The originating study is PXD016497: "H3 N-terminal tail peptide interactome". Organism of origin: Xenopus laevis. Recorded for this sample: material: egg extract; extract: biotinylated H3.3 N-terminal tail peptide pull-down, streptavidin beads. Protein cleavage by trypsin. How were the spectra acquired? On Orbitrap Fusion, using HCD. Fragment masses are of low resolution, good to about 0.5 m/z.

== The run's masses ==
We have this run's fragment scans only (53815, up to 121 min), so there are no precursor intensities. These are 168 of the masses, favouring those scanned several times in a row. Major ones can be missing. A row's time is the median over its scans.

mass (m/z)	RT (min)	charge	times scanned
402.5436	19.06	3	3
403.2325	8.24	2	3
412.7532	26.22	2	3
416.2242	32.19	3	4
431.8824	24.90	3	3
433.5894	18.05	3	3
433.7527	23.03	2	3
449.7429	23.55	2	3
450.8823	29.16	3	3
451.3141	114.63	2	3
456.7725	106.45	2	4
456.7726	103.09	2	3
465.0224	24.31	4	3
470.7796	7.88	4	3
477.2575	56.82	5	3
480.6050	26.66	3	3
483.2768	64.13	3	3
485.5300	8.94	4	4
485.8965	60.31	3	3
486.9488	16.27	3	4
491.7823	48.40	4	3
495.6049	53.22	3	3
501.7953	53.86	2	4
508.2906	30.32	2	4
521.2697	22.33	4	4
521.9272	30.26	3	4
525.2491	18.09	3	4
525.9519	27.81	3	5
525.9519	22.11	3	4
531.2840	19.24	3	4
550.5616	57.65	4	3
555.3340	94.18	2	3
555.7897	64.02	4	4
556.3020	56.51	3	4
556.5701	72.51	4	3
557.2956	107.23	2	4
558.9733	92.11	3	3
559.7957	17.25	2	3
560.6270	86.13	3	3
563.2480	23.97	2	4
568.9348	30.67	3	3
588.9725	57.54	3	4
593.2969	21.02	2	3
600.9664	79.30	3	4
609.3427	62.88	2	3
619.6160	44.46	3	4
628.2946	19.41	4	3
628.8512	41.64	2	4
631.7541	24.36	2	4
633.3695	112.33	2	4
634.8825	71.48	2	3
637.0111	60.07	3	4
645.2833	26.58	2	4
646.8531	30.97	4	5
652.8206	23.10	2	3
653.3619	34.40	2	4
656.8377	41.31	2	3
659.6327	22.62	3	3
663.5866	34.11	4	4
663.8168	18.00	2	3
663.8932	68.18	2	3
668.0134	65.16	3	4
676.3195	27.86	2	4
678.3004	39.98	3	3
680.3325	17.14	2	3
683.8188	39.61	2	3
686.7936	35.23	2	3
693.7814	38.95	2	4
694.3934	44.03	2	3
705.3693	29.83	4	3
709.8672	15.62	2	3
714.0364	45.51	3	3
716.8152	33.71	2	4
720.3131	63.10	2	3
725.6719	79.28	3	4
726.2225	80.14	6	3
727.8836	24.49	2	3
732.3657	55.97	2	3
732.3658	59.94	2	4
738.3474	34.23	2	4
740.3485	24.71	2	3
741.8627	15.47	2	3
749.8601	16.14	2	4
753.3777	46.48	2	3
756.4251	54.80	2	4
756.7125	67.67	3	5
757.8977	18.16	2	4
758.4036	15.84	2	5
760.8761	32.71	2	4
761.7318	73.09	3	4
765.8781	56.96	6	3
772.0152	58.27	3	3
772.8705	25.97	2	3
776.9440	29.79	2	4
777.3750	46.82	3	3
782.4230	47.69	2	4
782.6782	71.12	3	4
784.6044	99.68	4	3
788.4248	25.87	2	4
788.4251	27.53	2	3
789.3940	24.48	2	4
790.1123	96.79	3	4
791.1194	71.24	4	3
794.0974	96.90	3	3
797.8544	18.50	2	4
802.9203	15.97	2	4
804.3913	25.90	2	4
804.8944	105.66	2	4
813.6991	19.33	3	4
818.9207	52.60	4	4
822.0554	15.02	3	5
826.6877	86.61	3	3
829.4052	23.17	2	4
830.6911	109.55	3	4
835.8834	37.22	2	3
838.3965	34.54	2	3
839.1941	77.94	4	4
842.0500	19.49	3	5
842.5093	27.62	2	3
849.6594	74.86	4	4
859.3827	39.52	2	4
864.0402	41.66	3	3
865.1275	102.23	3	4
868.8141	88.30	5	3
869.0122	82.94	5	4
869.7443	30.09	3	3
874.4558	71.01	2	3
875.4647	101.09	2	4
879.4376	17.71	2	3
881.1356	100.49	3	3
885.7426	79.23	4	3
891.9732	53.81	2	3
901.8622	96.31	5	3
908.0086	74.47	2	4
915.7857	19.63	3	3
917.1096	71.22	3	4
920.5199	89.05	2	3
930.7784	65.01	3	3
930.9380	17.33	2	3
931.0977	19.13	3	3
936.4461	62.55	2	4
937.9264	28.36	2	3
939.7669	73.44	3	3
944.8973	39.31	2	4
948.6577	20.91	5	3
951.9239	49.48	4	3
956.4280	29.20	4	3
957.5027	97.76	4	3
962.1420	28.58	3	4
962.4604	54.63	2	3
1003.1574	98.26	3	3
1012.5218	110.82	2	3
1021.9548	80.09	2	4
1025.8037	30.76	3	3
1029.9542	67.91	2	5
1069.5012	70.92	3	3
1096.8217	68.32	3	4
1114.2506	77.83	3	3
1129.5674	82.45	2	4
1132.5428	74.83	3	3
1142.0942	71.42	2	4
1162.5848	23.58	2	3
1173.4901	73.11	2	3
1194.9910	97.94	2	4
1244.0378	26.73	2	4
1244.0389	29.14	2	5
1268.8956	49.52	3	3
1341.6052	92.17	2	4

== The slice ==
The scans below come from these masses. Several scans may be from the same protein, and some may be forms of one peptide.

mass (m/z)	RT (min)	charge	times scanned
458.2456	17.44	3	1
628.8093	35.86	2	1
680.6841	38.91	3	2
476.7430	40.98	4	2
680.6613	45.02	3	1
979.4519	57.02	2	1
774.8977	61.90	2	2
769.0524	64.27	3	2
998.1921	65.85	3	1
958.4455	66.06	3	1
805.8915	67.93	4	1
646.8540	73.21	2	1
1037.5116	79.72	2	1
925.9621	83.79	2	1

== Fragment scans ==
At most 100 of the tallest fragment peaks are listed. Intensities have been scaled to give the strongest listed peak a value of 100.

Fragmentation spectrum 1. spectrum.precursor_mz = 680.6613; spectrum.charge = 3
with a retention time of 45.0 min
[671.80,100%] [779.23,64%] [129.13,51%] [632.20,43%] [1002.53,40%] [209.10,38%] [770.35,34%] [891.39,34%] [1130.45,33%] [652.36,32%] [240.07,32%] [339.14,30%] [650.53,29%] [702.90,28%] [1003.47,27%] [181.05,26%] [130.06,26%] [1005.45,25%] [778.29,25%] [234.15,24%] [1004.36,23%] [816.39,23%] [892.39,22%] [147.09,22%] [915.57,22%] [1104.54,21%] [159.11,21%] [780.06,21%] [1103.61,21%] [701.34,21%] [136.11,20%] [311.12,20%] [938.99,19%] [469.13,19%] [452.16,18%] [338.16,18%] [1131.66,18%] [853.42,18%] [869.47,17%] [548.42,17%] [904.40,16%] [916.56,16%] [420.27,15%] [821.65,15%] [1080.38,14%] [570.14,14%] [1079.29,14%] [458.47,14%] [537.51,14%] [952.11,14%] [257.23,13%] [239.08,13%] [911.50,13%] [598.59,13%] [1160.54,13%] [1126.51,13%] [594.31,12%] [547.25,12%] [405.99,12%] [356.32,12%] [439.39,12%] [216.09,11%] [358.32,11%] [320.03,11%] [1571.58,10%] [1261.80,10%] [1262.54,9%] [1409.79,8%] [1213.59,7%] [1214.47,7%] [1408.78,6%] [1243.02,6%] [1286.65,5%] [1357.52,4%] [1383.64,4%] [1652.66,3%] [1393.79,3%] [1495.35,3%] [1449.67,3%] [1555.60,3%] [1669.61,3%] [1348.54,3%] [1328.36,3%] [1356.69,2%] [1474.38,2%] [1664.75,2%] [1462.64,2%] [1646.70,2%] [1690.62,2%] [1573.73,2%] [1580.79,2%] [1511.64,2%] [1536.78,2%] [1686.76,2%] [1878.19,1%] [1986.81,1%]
Peptide matches:
1. HAEMYFMQSVIRPESSK, probability 99%
Fragment annotation: b6 = 779.23, y1-H2O = 129.13, b5 = 632.20, y9 = 1002.53, b2 = 209.10, y10 = 1130.45, y9 isotope = 1003.47, a2 = 181.05, y2 = 234.15, y7 = 816.39, y1 = 147.09, y8 = 915.57, b6 isotope = 780.06, immonium Y = 136.11, b4 = 469.13, b3 = 338.16, b15²⁺ = 904.40, y8²⁺ = 458.47, y16²⁺ = 952.11, y5 = 547.25, y2-H2O = 216.09, b3-H2O = 320.03, y12 = 1408.78, b13-NH3 = 1573.73

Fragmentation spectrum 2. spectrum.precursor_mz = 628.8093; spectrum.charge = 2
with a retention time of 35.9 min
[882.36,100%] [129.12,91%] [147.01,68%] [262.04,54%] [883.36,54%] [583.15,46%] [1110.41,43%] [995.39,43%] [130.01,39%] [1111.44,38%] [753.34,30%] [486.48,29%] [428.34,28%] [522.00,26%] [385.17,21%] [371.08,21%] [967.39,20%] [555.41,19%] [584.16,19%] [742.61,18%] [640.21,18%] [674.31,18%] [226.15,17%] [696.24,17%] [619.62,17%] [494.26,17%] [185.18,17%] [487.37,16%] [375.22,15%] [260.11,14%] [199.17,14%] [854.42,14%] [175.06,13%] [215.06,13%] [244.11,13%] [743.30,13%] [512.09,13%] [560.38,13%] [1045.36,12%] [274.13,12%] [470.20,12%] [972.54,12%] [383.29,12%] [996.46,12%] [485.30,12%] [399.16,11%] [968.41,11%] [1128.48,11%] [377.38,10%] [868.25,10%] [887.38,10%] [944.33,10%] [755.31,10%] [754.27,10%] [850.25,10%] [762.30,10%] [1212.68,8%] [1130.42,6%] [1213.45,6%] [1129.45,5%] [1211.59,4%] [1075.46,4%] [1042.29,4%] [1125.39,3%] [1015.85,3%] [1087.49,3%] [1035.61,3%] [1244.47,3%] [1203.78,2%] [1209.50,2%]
Peptide matches:
1. [Acetyl]-GDRPDLGEIDK, probability 99%
Fragment annotation: b8 = 882.36, y1-H2O = 129.12, y1 = 147.01, y2 = 262.04, b8 isotope = 883.36, b5 = 583.15, b10 = 1110.41, b9 = 995.39, b10 isotope = 1111.44, b7 = 753.34, b3 = 371.08, a9 = 967.39, b5 isotope = 584.16, y6 = 674.31, b6 = 696.24, parent-H2O²⁺ = 619.62, y3 = 375.22, b2 = 215.06, b9 isotope = 996.46, b7 isotope = 754.27

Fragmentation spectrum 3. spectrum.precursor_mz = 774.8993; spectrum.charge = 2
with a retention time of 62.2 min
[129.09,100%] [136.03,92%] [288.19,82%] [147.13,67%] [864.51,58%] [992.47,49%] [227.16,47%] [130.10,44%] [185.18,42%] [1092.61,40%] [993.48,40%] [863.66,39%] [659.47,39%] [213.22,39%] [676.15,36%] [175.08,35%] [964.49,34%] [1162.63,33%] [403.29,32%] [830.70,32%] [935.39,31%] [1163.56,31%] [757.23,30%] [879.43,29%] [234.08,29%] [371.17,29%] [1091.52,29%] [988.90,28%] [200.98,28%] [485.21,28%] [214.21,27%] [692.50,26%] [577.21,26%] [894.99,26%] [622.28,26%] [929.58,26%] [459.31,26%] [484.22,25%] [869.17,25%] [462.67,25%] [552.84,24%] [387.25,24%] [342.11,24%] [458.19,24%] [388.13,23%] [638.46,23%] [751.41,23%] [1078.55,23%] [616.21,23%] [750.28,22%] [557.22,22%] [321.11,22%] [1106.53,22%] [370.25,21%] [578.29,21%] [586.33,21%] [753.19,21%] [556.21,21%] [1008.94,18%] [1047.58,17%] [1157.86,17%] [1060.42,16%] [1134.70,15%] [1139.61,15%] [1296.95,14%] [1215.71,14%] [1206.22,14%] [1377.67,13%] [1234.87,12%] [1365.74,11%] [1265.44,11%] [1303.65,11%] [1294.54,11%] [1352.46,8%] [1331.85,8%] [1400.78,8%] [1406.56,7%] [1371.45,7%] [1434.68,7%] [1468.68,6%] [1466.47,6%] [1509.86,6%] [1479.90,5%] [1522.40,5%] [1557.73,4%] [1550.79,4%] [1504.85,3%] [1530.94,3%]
Peptide matches:
1. TADVAVLEEQFAQK, probability 95%
Fragment annotation: y1-H2O = 129.09, b3 = 288.19, y1 = 147.13, y8 = 992.47, y10 = 1162.63, y10 isotope = 1163.56, y7 = 879.43, y9 = 1091.52, b4 = 387.25, b5 = 458.19, y6 = 750.28, b6 = 557.22

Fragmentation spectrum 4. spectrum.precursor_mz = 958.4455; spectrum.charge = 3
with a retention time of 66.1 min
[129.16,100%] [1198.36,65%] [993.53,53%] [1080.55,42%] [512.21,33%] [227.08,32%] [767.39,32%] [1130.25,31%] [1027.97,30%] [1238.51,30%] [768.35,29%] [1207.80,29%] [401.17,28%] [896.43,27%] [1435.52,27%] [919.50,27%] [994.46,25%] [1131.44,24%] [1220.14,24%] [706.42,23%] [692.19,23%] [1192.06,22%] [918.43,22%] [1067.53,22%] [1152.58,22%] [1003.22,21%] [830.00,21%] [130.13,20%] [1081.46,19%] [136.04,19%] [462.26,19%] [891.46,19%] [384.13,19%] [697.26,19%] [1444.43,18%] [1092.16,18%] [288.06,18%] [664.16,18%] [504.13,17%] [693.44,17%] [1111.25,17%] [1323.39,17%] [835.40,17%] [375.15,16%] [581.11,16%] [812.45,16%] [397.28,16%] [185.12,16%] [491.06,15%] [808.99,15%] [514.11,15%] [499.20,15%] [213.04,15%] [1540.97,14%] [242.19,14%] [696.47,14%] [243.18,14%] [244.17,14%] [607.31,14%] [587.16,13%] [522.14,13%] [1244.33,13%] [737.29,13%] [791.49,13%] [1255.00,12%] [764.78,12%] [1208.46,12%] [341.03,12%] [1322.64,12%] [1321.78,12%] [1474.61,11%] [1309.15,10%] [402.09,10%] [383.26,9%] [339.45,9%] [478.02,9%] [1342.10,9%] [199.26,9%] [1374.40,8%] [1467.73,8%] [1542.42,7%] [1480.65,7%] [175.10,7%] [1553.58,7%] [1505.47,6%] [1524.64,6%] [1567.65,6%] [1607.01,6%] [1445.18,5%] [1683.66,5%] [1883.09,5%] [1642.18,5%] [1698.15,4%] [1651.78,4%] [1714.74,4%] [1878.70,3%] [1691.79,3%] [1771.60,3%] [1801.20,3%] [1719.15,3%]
Peptide matches:
1. RYWGEPEPDPYNMSASPEPGVLPER, probability 99%
Fragment annotation: a1 = 129.16, y9 = 993.53, y10 = 1080.55, y7 = 767.39, y12 = 1238.51, y3 = 401.17, y8 = 896.43, y9 isotope = 994.46, b5 = 692.19, b7 = 918.43, y10 isotope = 1081.46, immonium Y = 136.04, y3-NH3 or y7²⁺ = 384.13, y4 = 514.11, y3 isotope = 402.09, y3-H2O = 383.26, y1 = 175.10

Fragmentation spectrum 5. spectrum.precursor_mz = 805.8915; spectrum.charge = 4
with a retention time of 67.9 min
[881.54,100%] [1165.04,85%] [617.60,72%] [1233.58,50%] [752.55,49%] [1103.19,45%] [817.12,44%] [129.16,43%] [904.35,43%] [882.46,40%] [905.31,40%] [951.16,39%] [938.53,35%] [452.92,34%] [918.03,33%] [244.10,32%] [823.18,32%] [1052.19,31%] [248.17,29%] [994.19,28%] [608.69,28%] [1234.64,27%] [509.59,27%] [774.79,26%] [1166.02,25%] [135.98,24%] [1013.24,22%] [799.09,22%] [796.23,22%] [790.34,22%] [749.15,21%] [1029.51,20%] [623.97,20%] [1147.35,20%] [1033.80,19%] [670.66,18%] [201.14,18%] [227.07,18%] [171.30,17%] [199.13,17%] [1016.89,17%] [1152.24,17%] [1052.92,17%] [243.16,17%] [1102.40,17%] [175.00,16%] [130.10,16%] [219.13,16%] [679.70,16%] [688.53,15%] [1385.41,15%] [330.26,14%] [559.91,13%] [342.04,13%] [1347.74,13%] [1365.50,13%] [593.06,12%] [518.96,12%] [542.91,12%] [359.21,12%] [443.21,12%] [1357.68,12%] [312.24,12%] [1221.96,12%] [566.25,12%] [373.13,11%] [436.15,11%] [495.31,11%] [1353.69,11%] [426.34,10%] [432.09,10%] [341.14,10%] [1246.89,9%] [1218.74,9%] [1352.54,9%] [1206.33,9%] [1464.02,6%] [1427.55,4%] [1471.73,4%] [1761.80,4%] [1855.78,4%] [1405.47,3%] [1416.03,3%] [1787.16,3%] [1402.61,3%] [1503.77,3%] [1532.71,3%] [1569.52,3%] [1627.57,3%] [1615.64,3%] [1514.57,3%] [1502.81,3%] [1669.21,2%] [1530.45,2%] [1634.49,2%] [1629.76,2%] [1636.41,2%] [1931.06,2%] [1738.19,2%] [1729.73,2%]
Peptide matches:
1. VGNRYQADITDLLEEGAEDGRDQANLETK, probability 99%
Fragment annotation: y16²⁺ = 881.54, b11²⁺ = 617.60, b11 = 1233.58, y14²⁺ = 752.55, y15²⁺ = 817.12, a2 or y1-H2O = 129.16, b8 = 904.35, b8²⁺ = 452.92, y19²⁺ = 1052.19, y2 = 248.17, b11 isotope = 1234.64, b9²⁺ = 509.59, immonium Y = 135.98, y11²⁺ = 623.97, b21²⁺ = 1152.24, a3 = 243.16, y20²⁺ = 1102.40, y12²⁺ = 688.53, b10²⁺ = 559.91, y3-H2O = 359.21, y10²⁺ = 566.25, y16 = 1761.80, y14 = 1503.77, y27²⁺ = 1532.71, y15-NH3 = 1615.64

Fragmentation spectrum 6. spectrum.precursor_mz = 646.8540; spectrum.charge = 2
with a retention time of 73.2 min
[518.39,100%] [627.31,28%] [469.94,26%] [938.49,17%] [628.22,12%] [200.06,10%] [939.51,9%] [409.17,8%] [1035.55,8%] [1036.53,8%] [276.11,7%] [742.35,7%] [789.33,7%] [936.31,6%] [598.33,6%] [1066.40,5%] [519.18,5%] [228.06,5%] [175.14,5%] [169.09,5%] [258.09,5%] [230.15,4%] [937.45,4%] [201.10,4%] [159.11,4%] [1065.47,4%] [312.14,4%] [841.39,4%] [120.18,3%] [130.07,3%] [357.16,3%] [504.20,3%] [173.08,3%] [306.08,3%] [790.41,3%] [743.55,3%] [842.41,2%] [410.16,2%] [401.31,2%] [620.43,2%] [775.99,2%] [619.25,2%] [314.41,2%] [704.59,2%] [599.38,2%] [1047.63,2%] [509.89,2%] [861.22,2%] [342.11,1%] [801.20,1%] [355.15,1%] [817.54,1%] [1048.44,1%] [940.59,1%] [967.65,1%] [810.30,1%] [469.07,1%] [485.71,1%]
Peptide matches:
1. WAPPVDPEILR, probability 99%
Fragment annotation: y9²⁺ = 518.39, y5 = 627.31, y8²⁺ = 469.94, y8 = 938.49, y5 isotope = 628.22, y8 isotope = 939.51, y9 = 1035.55, y6 = 742.35, y1 = 175.14, b2 = 258.09, a2 = 230.15, y7 = 841.39, y7 isotope = 842.41, b3 = 355.15

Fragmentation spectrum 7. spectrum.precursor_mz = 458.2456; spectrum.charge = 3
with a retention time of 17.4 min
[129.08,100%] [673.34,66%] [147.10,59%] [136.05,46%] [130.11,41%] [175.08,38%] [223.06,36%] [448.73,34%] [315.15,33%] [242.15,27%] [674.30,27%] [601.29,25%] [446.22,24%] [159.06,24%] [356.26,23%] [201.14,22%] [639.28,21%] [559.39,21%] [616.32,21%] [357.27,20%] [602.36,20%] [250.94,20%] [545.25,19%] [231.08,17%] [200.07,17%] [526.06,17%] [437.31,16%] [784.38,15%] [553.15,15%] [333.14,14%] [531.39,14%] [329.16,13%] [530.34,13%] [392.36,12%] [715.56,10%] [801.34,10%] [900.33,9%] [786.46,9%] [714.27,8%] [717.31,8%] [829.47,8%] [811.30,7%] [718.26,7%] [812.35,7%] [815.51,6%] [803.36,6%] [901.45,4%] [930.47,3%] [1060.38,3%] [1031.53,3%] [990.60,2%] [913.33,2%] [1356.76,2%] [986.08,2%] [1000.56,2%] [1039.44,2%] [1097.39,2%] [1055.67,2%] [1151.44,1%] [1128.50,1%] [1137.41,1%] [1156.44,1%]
Peptide matches:
1. QASWADIASKPAK, probability 99%
Fragment annotation: y1-H2O = 129.08, y1 = 147.10, y3 = 315.15, y6 = 601.29, immonium W = 159.06, y2-NH3 or y6³⁺ = 201.14, b2 = 200.07, b5-H2O = 526.06, y5 = 530.34, y9 = 900.33, y7 = 714.27, y8 = 829.47, y8-H2O = 811.30, y9 isotope = 901.45, b9 = 930.47, b9-NH3 = 913.33

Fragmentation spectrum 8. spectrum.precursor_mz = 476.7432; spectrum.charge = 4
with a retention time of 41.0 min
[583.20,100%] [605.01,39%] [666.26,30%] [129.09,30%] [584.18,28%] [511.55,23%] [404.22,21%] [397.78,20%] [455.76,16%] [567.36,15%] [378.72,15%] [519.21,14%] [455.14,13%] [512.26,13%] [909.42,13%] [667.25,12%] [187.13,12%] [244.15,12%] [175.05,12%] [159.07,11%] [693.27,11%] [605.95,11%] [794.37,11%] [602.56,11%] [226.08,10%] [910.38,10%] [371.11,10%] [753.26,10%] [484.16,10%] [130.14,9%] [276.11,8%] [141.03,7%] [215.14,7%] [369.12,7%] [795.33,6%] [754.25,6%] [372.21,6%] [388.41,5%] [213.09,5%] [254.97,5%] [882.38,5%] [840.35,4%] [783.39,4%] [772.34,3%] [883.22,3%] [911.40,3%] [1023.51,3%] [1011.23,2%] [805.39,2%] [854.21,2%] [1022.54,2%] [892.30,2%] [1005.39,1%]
Relative to scan 2, the neutral mass is about 647.34 Da heavier. The peaks in common include that scan's b2, b3, b5, b7 and b8. Moved by the same mass: that scan's y1 to 794.37 (y6 here), y2 to 909.42 (y7 here), y3 to 1022.54 (y8 here).
Peptide matches:
1. [Acetyl]-GDRPDLGEIDKFDKTR, probability 99%
Fragment annotation: b5 = 583.20, y10²⁺ = 605.01, y5 = 666.26, b5 isotope = 584.18, y3 = 404.22, y6²⁺ or y10-H2O³⁺ = 397.78, y9-H2O²⁺ = 567.36, y4 = 519.21, y7²⁺ = 455.14, y8²⁺ or y13³⁺ = 512.26, y7 = 909.42, y5 isotope = 667.25, y1 = 175.05, b12²⁺ = 693.27, y6 = 794.37, y15³⁺ = 602.56, b3 = 371.11, b7 = 753.26, y2 = 276.11, b2 = 215.14, y6 isotope = 795.33, b7 isotope = 754.25, b8 = 882.38, b8 isotope = 883.22, y8 = 1022.54

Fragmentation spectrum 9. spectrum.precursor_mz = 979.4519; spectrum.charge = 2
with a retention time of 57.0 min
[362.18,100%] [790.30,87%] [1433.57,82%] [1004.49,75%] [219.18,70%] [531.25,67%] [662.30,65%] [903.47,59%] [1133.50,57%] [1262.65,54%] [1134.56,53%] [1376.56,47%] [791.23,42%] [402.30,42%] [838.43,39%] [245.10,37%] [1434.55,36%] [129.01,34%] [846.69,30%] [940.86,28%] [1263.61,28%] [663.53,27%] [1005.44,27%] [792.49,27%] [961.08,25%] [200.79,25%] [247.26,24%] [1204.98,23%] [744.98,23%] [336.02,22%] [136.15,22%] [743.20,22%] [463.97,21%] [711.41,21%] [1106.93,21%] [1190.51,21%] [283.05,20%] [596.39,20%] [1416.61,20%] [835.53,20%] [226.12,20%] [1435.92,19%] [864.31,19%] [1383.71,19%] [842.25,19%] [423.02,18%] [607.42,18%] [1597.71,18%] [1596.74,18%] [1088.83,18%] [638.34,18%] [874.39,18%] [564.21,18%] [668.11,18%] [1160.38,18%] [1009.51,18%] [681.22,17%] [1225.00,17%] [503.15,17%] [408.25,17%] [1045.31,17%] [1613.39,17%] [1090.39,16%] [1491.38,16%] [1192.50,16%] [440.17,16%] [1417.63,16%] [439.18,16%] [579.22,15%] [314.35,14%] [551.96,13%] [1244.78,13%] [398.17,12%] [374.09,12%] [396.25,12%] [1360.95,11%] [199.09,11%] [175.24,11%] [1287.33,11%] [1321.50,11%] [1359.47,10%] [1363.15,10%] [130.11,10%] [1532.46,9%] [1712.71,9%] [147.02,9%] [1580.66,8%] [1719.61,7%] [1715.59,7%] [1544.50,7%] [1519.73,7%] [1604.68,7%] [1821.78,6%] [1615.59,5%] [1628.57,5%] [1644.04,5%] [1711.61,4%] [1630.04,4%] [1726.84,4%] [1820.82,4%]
Peptide matches:
1. FVDYGNEETLQMEQVR, probability 99%
Fragment annotation: b3 = 362.18, y6 = 790.30, y12 = 1433.57, y8 = 1004.49, a2 = 219.18, y4 = 531.25, y5 = 662.30, y7 = 903.47, y9 = 1133.50, y10 = 1262.65, y11 = 1376.56, y6 isotope = 791.23, y3 = 402.30, y12 isotope = 1434.55, y10 isotope = 1263.61, y8 isotope = 1005.44, immonium Y = 136.15, y12-NH3 = 1416.61, y13 isotope = 1597.71, y13 = 1596.74, b5-H2O = 564.21, y12-NH3 isotope = 1417.63, y14 = 1711.61

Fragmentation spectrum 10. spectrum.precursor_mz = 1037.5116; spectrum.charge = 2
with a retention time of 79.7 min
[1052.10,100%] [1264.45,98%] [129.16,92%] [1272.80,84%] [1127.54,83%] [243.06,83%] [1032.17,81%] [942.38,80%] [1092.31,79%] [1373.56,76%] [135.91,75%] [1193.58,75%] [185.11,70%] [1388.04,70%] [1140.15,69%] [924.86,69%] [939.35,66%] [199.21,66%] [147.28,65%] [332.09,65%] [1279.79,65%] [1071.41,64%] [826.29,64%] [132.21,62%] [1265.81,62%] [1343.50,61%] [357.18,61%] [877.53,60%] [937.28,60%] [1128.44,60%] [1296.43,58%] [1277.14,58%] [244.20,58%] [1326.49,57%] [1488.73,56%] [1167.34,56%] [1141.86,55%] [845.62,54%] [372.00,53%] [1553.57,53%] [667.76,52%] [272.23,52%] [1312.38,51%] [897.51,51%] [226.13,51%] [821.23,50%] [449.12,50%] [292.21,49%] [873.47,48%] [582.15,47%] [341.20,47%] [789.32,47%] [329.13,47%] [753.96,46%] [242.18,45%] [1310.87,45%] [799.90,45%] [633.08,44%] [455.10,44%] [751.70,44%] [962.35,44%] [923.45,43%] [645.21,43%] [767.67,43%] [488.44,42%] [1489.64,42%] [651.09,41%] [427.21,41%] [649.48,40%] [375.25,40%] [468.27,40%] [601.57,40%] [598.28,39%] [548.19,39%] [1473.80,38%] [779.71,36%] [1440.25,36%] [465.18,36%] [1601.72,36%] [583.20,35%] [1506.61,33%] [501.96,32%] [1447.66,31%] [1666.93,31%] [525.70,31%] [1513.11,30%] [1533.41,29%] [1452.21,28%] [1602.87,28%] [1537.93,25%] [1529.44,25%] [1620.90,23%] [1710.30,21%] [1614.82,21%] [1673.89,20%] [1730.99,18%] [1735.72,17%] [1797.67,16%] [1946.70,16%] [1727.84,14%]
Peptide matches: no reliable match

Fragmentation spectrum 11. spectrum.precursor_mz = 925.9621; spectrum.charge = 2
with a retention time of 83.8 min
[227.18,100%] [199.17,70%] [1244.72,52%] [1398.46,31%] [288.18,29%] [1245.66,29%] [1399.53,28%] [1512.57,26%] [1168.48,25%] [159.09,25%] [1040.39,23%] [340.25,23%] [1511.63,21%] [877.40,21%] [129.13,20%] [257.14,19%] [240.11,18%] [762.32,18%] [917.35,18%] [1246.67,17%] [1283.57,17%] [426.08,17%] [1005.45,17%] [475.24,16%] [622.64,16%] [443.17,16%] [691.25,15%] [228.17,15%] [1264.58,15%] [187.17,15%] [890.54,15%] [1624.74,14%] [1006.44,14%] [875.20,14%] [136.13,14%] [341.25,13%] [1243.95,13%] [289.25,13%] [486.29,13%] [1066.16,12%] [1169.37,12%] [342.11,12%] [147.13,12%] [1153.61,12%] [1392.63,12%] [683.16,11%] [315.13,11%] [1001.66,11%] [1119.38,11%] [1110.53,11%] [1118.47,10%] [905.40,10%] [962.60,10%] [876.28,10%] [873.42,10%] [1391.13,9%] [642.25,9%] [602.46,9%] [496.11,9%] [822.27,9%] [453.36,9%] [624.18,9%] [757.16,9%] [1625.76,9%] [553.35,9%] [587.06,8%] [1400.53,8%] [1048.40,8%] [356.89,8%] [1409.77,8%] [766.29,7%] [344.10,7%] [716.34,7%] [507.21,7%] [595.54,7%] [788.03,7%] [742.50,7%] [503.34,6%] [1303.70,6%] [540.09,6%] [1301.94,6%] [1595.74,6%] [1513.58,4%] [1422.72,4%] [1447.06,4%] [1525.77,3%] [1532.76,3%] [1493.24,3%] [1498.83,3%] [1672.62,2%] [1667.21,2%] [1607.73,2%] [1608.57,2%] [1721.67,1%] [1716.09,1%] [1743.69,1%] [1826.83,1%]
Peptide matches:
1. LIILDDYDQASEWAAK, probability 99%
Fragment annotation: b2 = 227.18, a2 = 199.17, y12 = 1398.46, y12 isotope = 1399.53, y10 = 1168.48, immonium W = 159.09, b3 = 340.25, y13 = 1511.63, y1-H2O = 129.13, y7 = 762.32, y11 = 1283.57, y9 = 1005.45, y4 = 475.24, y6 = 691.25, y8 = 890.54, y14 = 1624.74, immonium Y = 136.13, y10 isotope = 1169.37, y1 = 147.13, y8-NH3 = 873.42, y11²⁺ = 642.25, b4 = 453.36, y14 isotope = 1625.76, y9²⁺ = 503.34, y14-NH3 = 1607.73, y14-NH3 isotope = 1608.57

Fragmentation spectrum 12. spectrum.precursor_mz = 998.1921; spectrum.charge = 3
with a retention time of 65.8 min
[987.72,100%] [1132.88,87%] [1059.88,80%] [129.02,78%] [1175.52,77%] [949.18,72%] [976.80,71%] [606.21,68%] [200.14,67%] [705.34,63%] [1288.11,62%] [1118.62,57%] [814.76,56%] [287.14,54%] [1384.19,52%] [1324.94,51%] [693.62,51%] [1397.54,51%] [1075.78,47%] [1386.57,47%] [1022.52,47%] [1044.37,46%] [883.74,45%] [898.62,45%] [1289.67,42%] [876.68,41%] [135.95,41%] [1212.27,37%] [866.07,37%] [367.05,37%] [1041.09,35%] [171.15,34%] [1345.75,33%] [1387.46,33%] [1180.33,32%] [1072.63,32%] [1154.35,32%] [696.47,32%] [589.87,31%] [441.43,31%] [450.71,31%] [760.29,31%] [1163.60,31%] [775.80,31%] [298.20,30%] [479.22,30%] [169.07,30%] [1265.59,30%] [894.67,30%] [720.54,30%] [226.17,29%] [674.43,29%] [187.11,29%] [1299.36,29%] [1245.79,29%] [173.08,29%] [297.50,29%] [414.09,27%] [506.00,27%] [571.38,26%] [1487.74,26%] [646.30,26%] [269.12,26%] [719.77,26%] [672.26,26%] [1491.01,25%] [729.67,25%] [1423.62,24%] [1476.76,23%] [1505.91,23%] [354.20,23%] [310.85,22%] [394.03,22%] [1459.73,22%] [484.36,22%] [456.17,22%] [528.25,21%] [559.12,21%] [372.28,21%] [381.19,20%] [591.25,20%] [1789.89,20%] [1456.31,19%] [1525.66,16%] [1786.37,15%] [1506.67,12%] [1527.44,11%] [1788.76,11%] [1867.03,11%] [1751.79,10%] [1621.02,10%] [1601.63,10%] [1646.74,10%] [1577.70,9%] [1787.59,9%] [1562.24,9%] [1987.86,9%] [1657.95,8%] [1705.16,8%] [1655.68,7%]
Peptide matches:
1. AQSLSFSQVQKPLSTTLGEGQVVGSTDVK selected as M+1, probability 75%
2. AQSLSFSQ[Deamidated]VQKPLSTTLGEGQVVGSTDVK, probability 5%
The 1 Da shift has two readings: isotope or deamidation.
Fragment annotation, assuming the first: y1-H2O = 129.02, y12 = 1175.52, y6 = 606.21, b2 = 200.14, y7 = 705.34, y11 = 1118.62, b3 = 287.14, y20²⁺ = 1022.52, b25²⁺ = 1265.59, y18²⁺ = 894.67, b3-H2O = 269.12, b28²⁺ = 1423.62, a4 = 372.28, y16 = 1577.70

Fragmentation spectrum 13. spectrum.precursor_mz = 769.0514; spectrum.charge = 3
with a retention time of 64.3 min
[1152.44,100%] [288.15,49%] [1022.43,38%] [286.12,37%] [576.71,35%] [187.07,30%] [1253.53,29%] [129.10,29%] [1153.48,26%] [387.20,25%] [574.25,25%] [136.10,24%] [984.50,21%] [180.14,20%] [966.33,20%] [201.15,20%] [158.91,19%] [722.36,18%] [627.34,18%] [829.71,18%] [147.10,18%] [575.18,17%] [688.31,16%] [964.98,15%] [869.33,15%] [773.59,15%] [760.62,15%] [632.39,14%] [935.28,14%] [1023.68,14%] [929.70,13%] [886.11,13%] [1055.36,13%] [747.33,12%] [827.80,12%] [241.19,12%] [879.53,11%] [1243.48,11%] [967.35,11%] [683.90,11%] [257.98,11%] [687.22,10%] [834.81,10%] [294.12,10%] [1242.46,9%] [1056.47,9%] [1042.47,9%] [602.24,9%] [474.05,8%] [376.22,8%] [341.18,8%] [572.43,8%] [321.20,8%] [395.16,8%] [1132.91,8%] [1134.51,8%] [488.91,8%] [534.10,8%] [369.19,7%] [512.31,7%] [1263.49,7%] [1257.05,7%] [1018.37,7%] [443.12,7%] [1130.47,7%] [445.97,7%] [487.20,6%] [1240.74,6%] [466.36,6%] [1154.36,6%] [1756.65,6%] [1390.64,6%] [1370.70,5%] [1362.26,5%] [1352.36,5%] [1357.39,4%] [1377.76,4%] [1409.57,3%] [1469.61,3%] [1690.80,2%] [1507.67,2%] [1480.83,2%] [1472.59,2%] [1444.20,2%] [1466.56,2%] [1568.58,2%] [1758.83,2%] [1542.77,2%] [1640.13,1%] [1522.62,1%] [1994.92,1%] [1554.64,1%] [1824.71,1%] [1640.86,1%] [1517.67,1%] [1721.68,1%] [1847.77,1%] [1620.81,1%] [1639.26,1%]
Peptide matches:
1. MAGMKESQISAEIELLPTNDK, probability 90%
Fragment annotation: b19²⁺ = 1022.43, y1-H2O = 129.10, y5 = 574.25, y13²⁺ = 722.36, y15²⁺ = 829.71, y1 = 147.10, b12²⁺ = 632.39, y18²⁺ = 1023.68, y8 = 929.70, y6 = 687.22, y11 = 1242.46, y9 = 1042.47, y3 = 376.22, b11 = 1134.51, b9²⁺ = 488.91, b12 = 1263.49

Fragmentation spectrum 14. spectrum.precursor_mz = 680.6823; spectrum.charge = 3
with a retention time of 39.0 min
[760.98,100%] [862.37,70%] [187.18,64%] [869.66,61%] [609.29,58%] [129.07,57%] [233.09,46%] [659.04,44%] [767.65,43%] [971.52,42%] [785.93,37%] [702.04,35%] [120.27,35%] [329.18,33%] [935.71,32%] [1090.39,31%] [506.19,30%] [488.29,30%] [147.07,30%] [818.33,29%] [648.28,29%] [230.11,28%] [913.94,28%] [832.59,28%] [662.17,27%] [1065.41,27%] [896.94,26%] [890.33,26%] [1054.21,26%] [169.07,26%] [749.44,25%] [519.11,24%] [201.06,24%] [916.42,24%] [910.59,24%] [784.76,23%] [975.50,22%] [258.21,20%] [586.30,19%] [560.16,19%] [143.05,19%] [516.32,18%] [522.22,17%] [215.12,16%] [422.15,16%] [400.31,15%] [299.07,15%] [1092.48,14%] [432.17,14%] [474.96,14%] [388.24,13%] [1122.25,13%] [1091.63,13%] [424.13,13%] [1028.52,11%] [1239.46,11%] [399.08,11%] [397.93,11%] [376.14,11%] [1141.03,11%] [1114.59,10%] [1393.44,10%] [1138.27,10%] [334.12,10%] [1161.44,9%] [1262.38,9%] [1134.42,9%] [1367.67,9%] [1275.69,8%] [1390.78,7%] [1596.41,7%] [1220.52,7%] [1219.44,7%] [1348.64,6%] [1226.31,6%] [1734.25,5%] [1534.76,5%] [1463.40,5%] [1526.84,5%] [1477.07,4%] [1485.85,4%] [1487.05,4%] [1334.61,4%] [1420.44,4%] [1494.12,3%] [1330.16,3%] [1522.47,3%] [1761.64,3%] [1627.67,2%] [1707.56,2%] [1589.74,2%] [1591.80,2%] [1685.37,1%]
Peptide matches:
1. FTKEPAFEDITLESERK, probability 99%
Fragment annotation: y7 = 862.37, b15²⁺ = 869.66, y1-H2O = 129.07, y13²⁺ = 767.65, y9 = 1090.39, b4 = 506.19, y8²⁺ = 488.29, y1 = 147.07, y5 = 648.28, y14²⁺ = 832.59, b9 = 1065.41, y15²⁺ = 896.94, y4 = 519.11, y8 = 975.50, b5-NH3 = 586.30, y3 = 432.17, b10-NH3 = 1161.44, y10 = 1219.44, y11-H2O = 1348.64, y13 = 1534.76, b14-NH3 = 1591.80

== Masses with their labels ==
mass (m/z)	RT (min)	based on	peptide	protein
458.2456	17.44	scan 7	QASWADIASKPAK	ythdf2.S
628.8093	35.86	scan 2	[Acetyl]-GDRPDLGEIDK	Uncharacterized protein (A0A974E0K3)
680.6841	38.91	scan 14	FTKEPAFEDITLESERK	prpf40a.S
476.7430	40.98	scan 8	[Acetyl]-GDRPDLGEIDKFDKTR	Uncharacterized protein (A0A974E0K3)
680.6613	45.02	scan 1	HAEMYFMQSVIRPESSK	ecd.S
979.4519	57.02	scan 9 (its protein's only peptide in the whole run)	FVDYGNEETLQMEQVR	tdrd6.L (rests on one peptide)
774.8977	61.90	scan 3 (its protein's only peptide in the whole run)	TADVAVLEEQFAQK	pcnt.L (rests on one peptide)
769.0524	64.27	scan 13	MAGMKESQISAEIELLPTNDK	ap2m1
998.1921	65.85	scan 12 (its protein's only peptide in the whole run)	AQSLSFSQVQKPLSTTLGEGQVVGSTDVK selected as M+1 (uncertain)	tdrd6.L, if the peptide is right (rests on one peptide)
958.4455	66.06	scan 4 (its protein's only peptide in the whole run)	RYWGEPEPDPYNMSASPEPGVLPER	ndufb7.L (rests on one peptide)
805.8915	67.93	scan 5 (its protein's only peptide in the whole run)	VGNRYQADITDLLEEGAEDGRDQANLETK	mta1.S (rests on one peptide)
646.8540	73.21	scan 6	WAPPVDPEILR	PAN2
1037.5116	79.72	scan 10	unlabelled	-
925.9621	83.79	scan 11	LIILDDYDQASEWAAK	gnpda1.S

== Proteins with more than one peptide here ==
- Scans 2 and 8: 2 peptides of Uncharacterized protein (XELAEV_18006146mg, A0A974E0K3). These scans cover residues 2-17 of its 85 residues.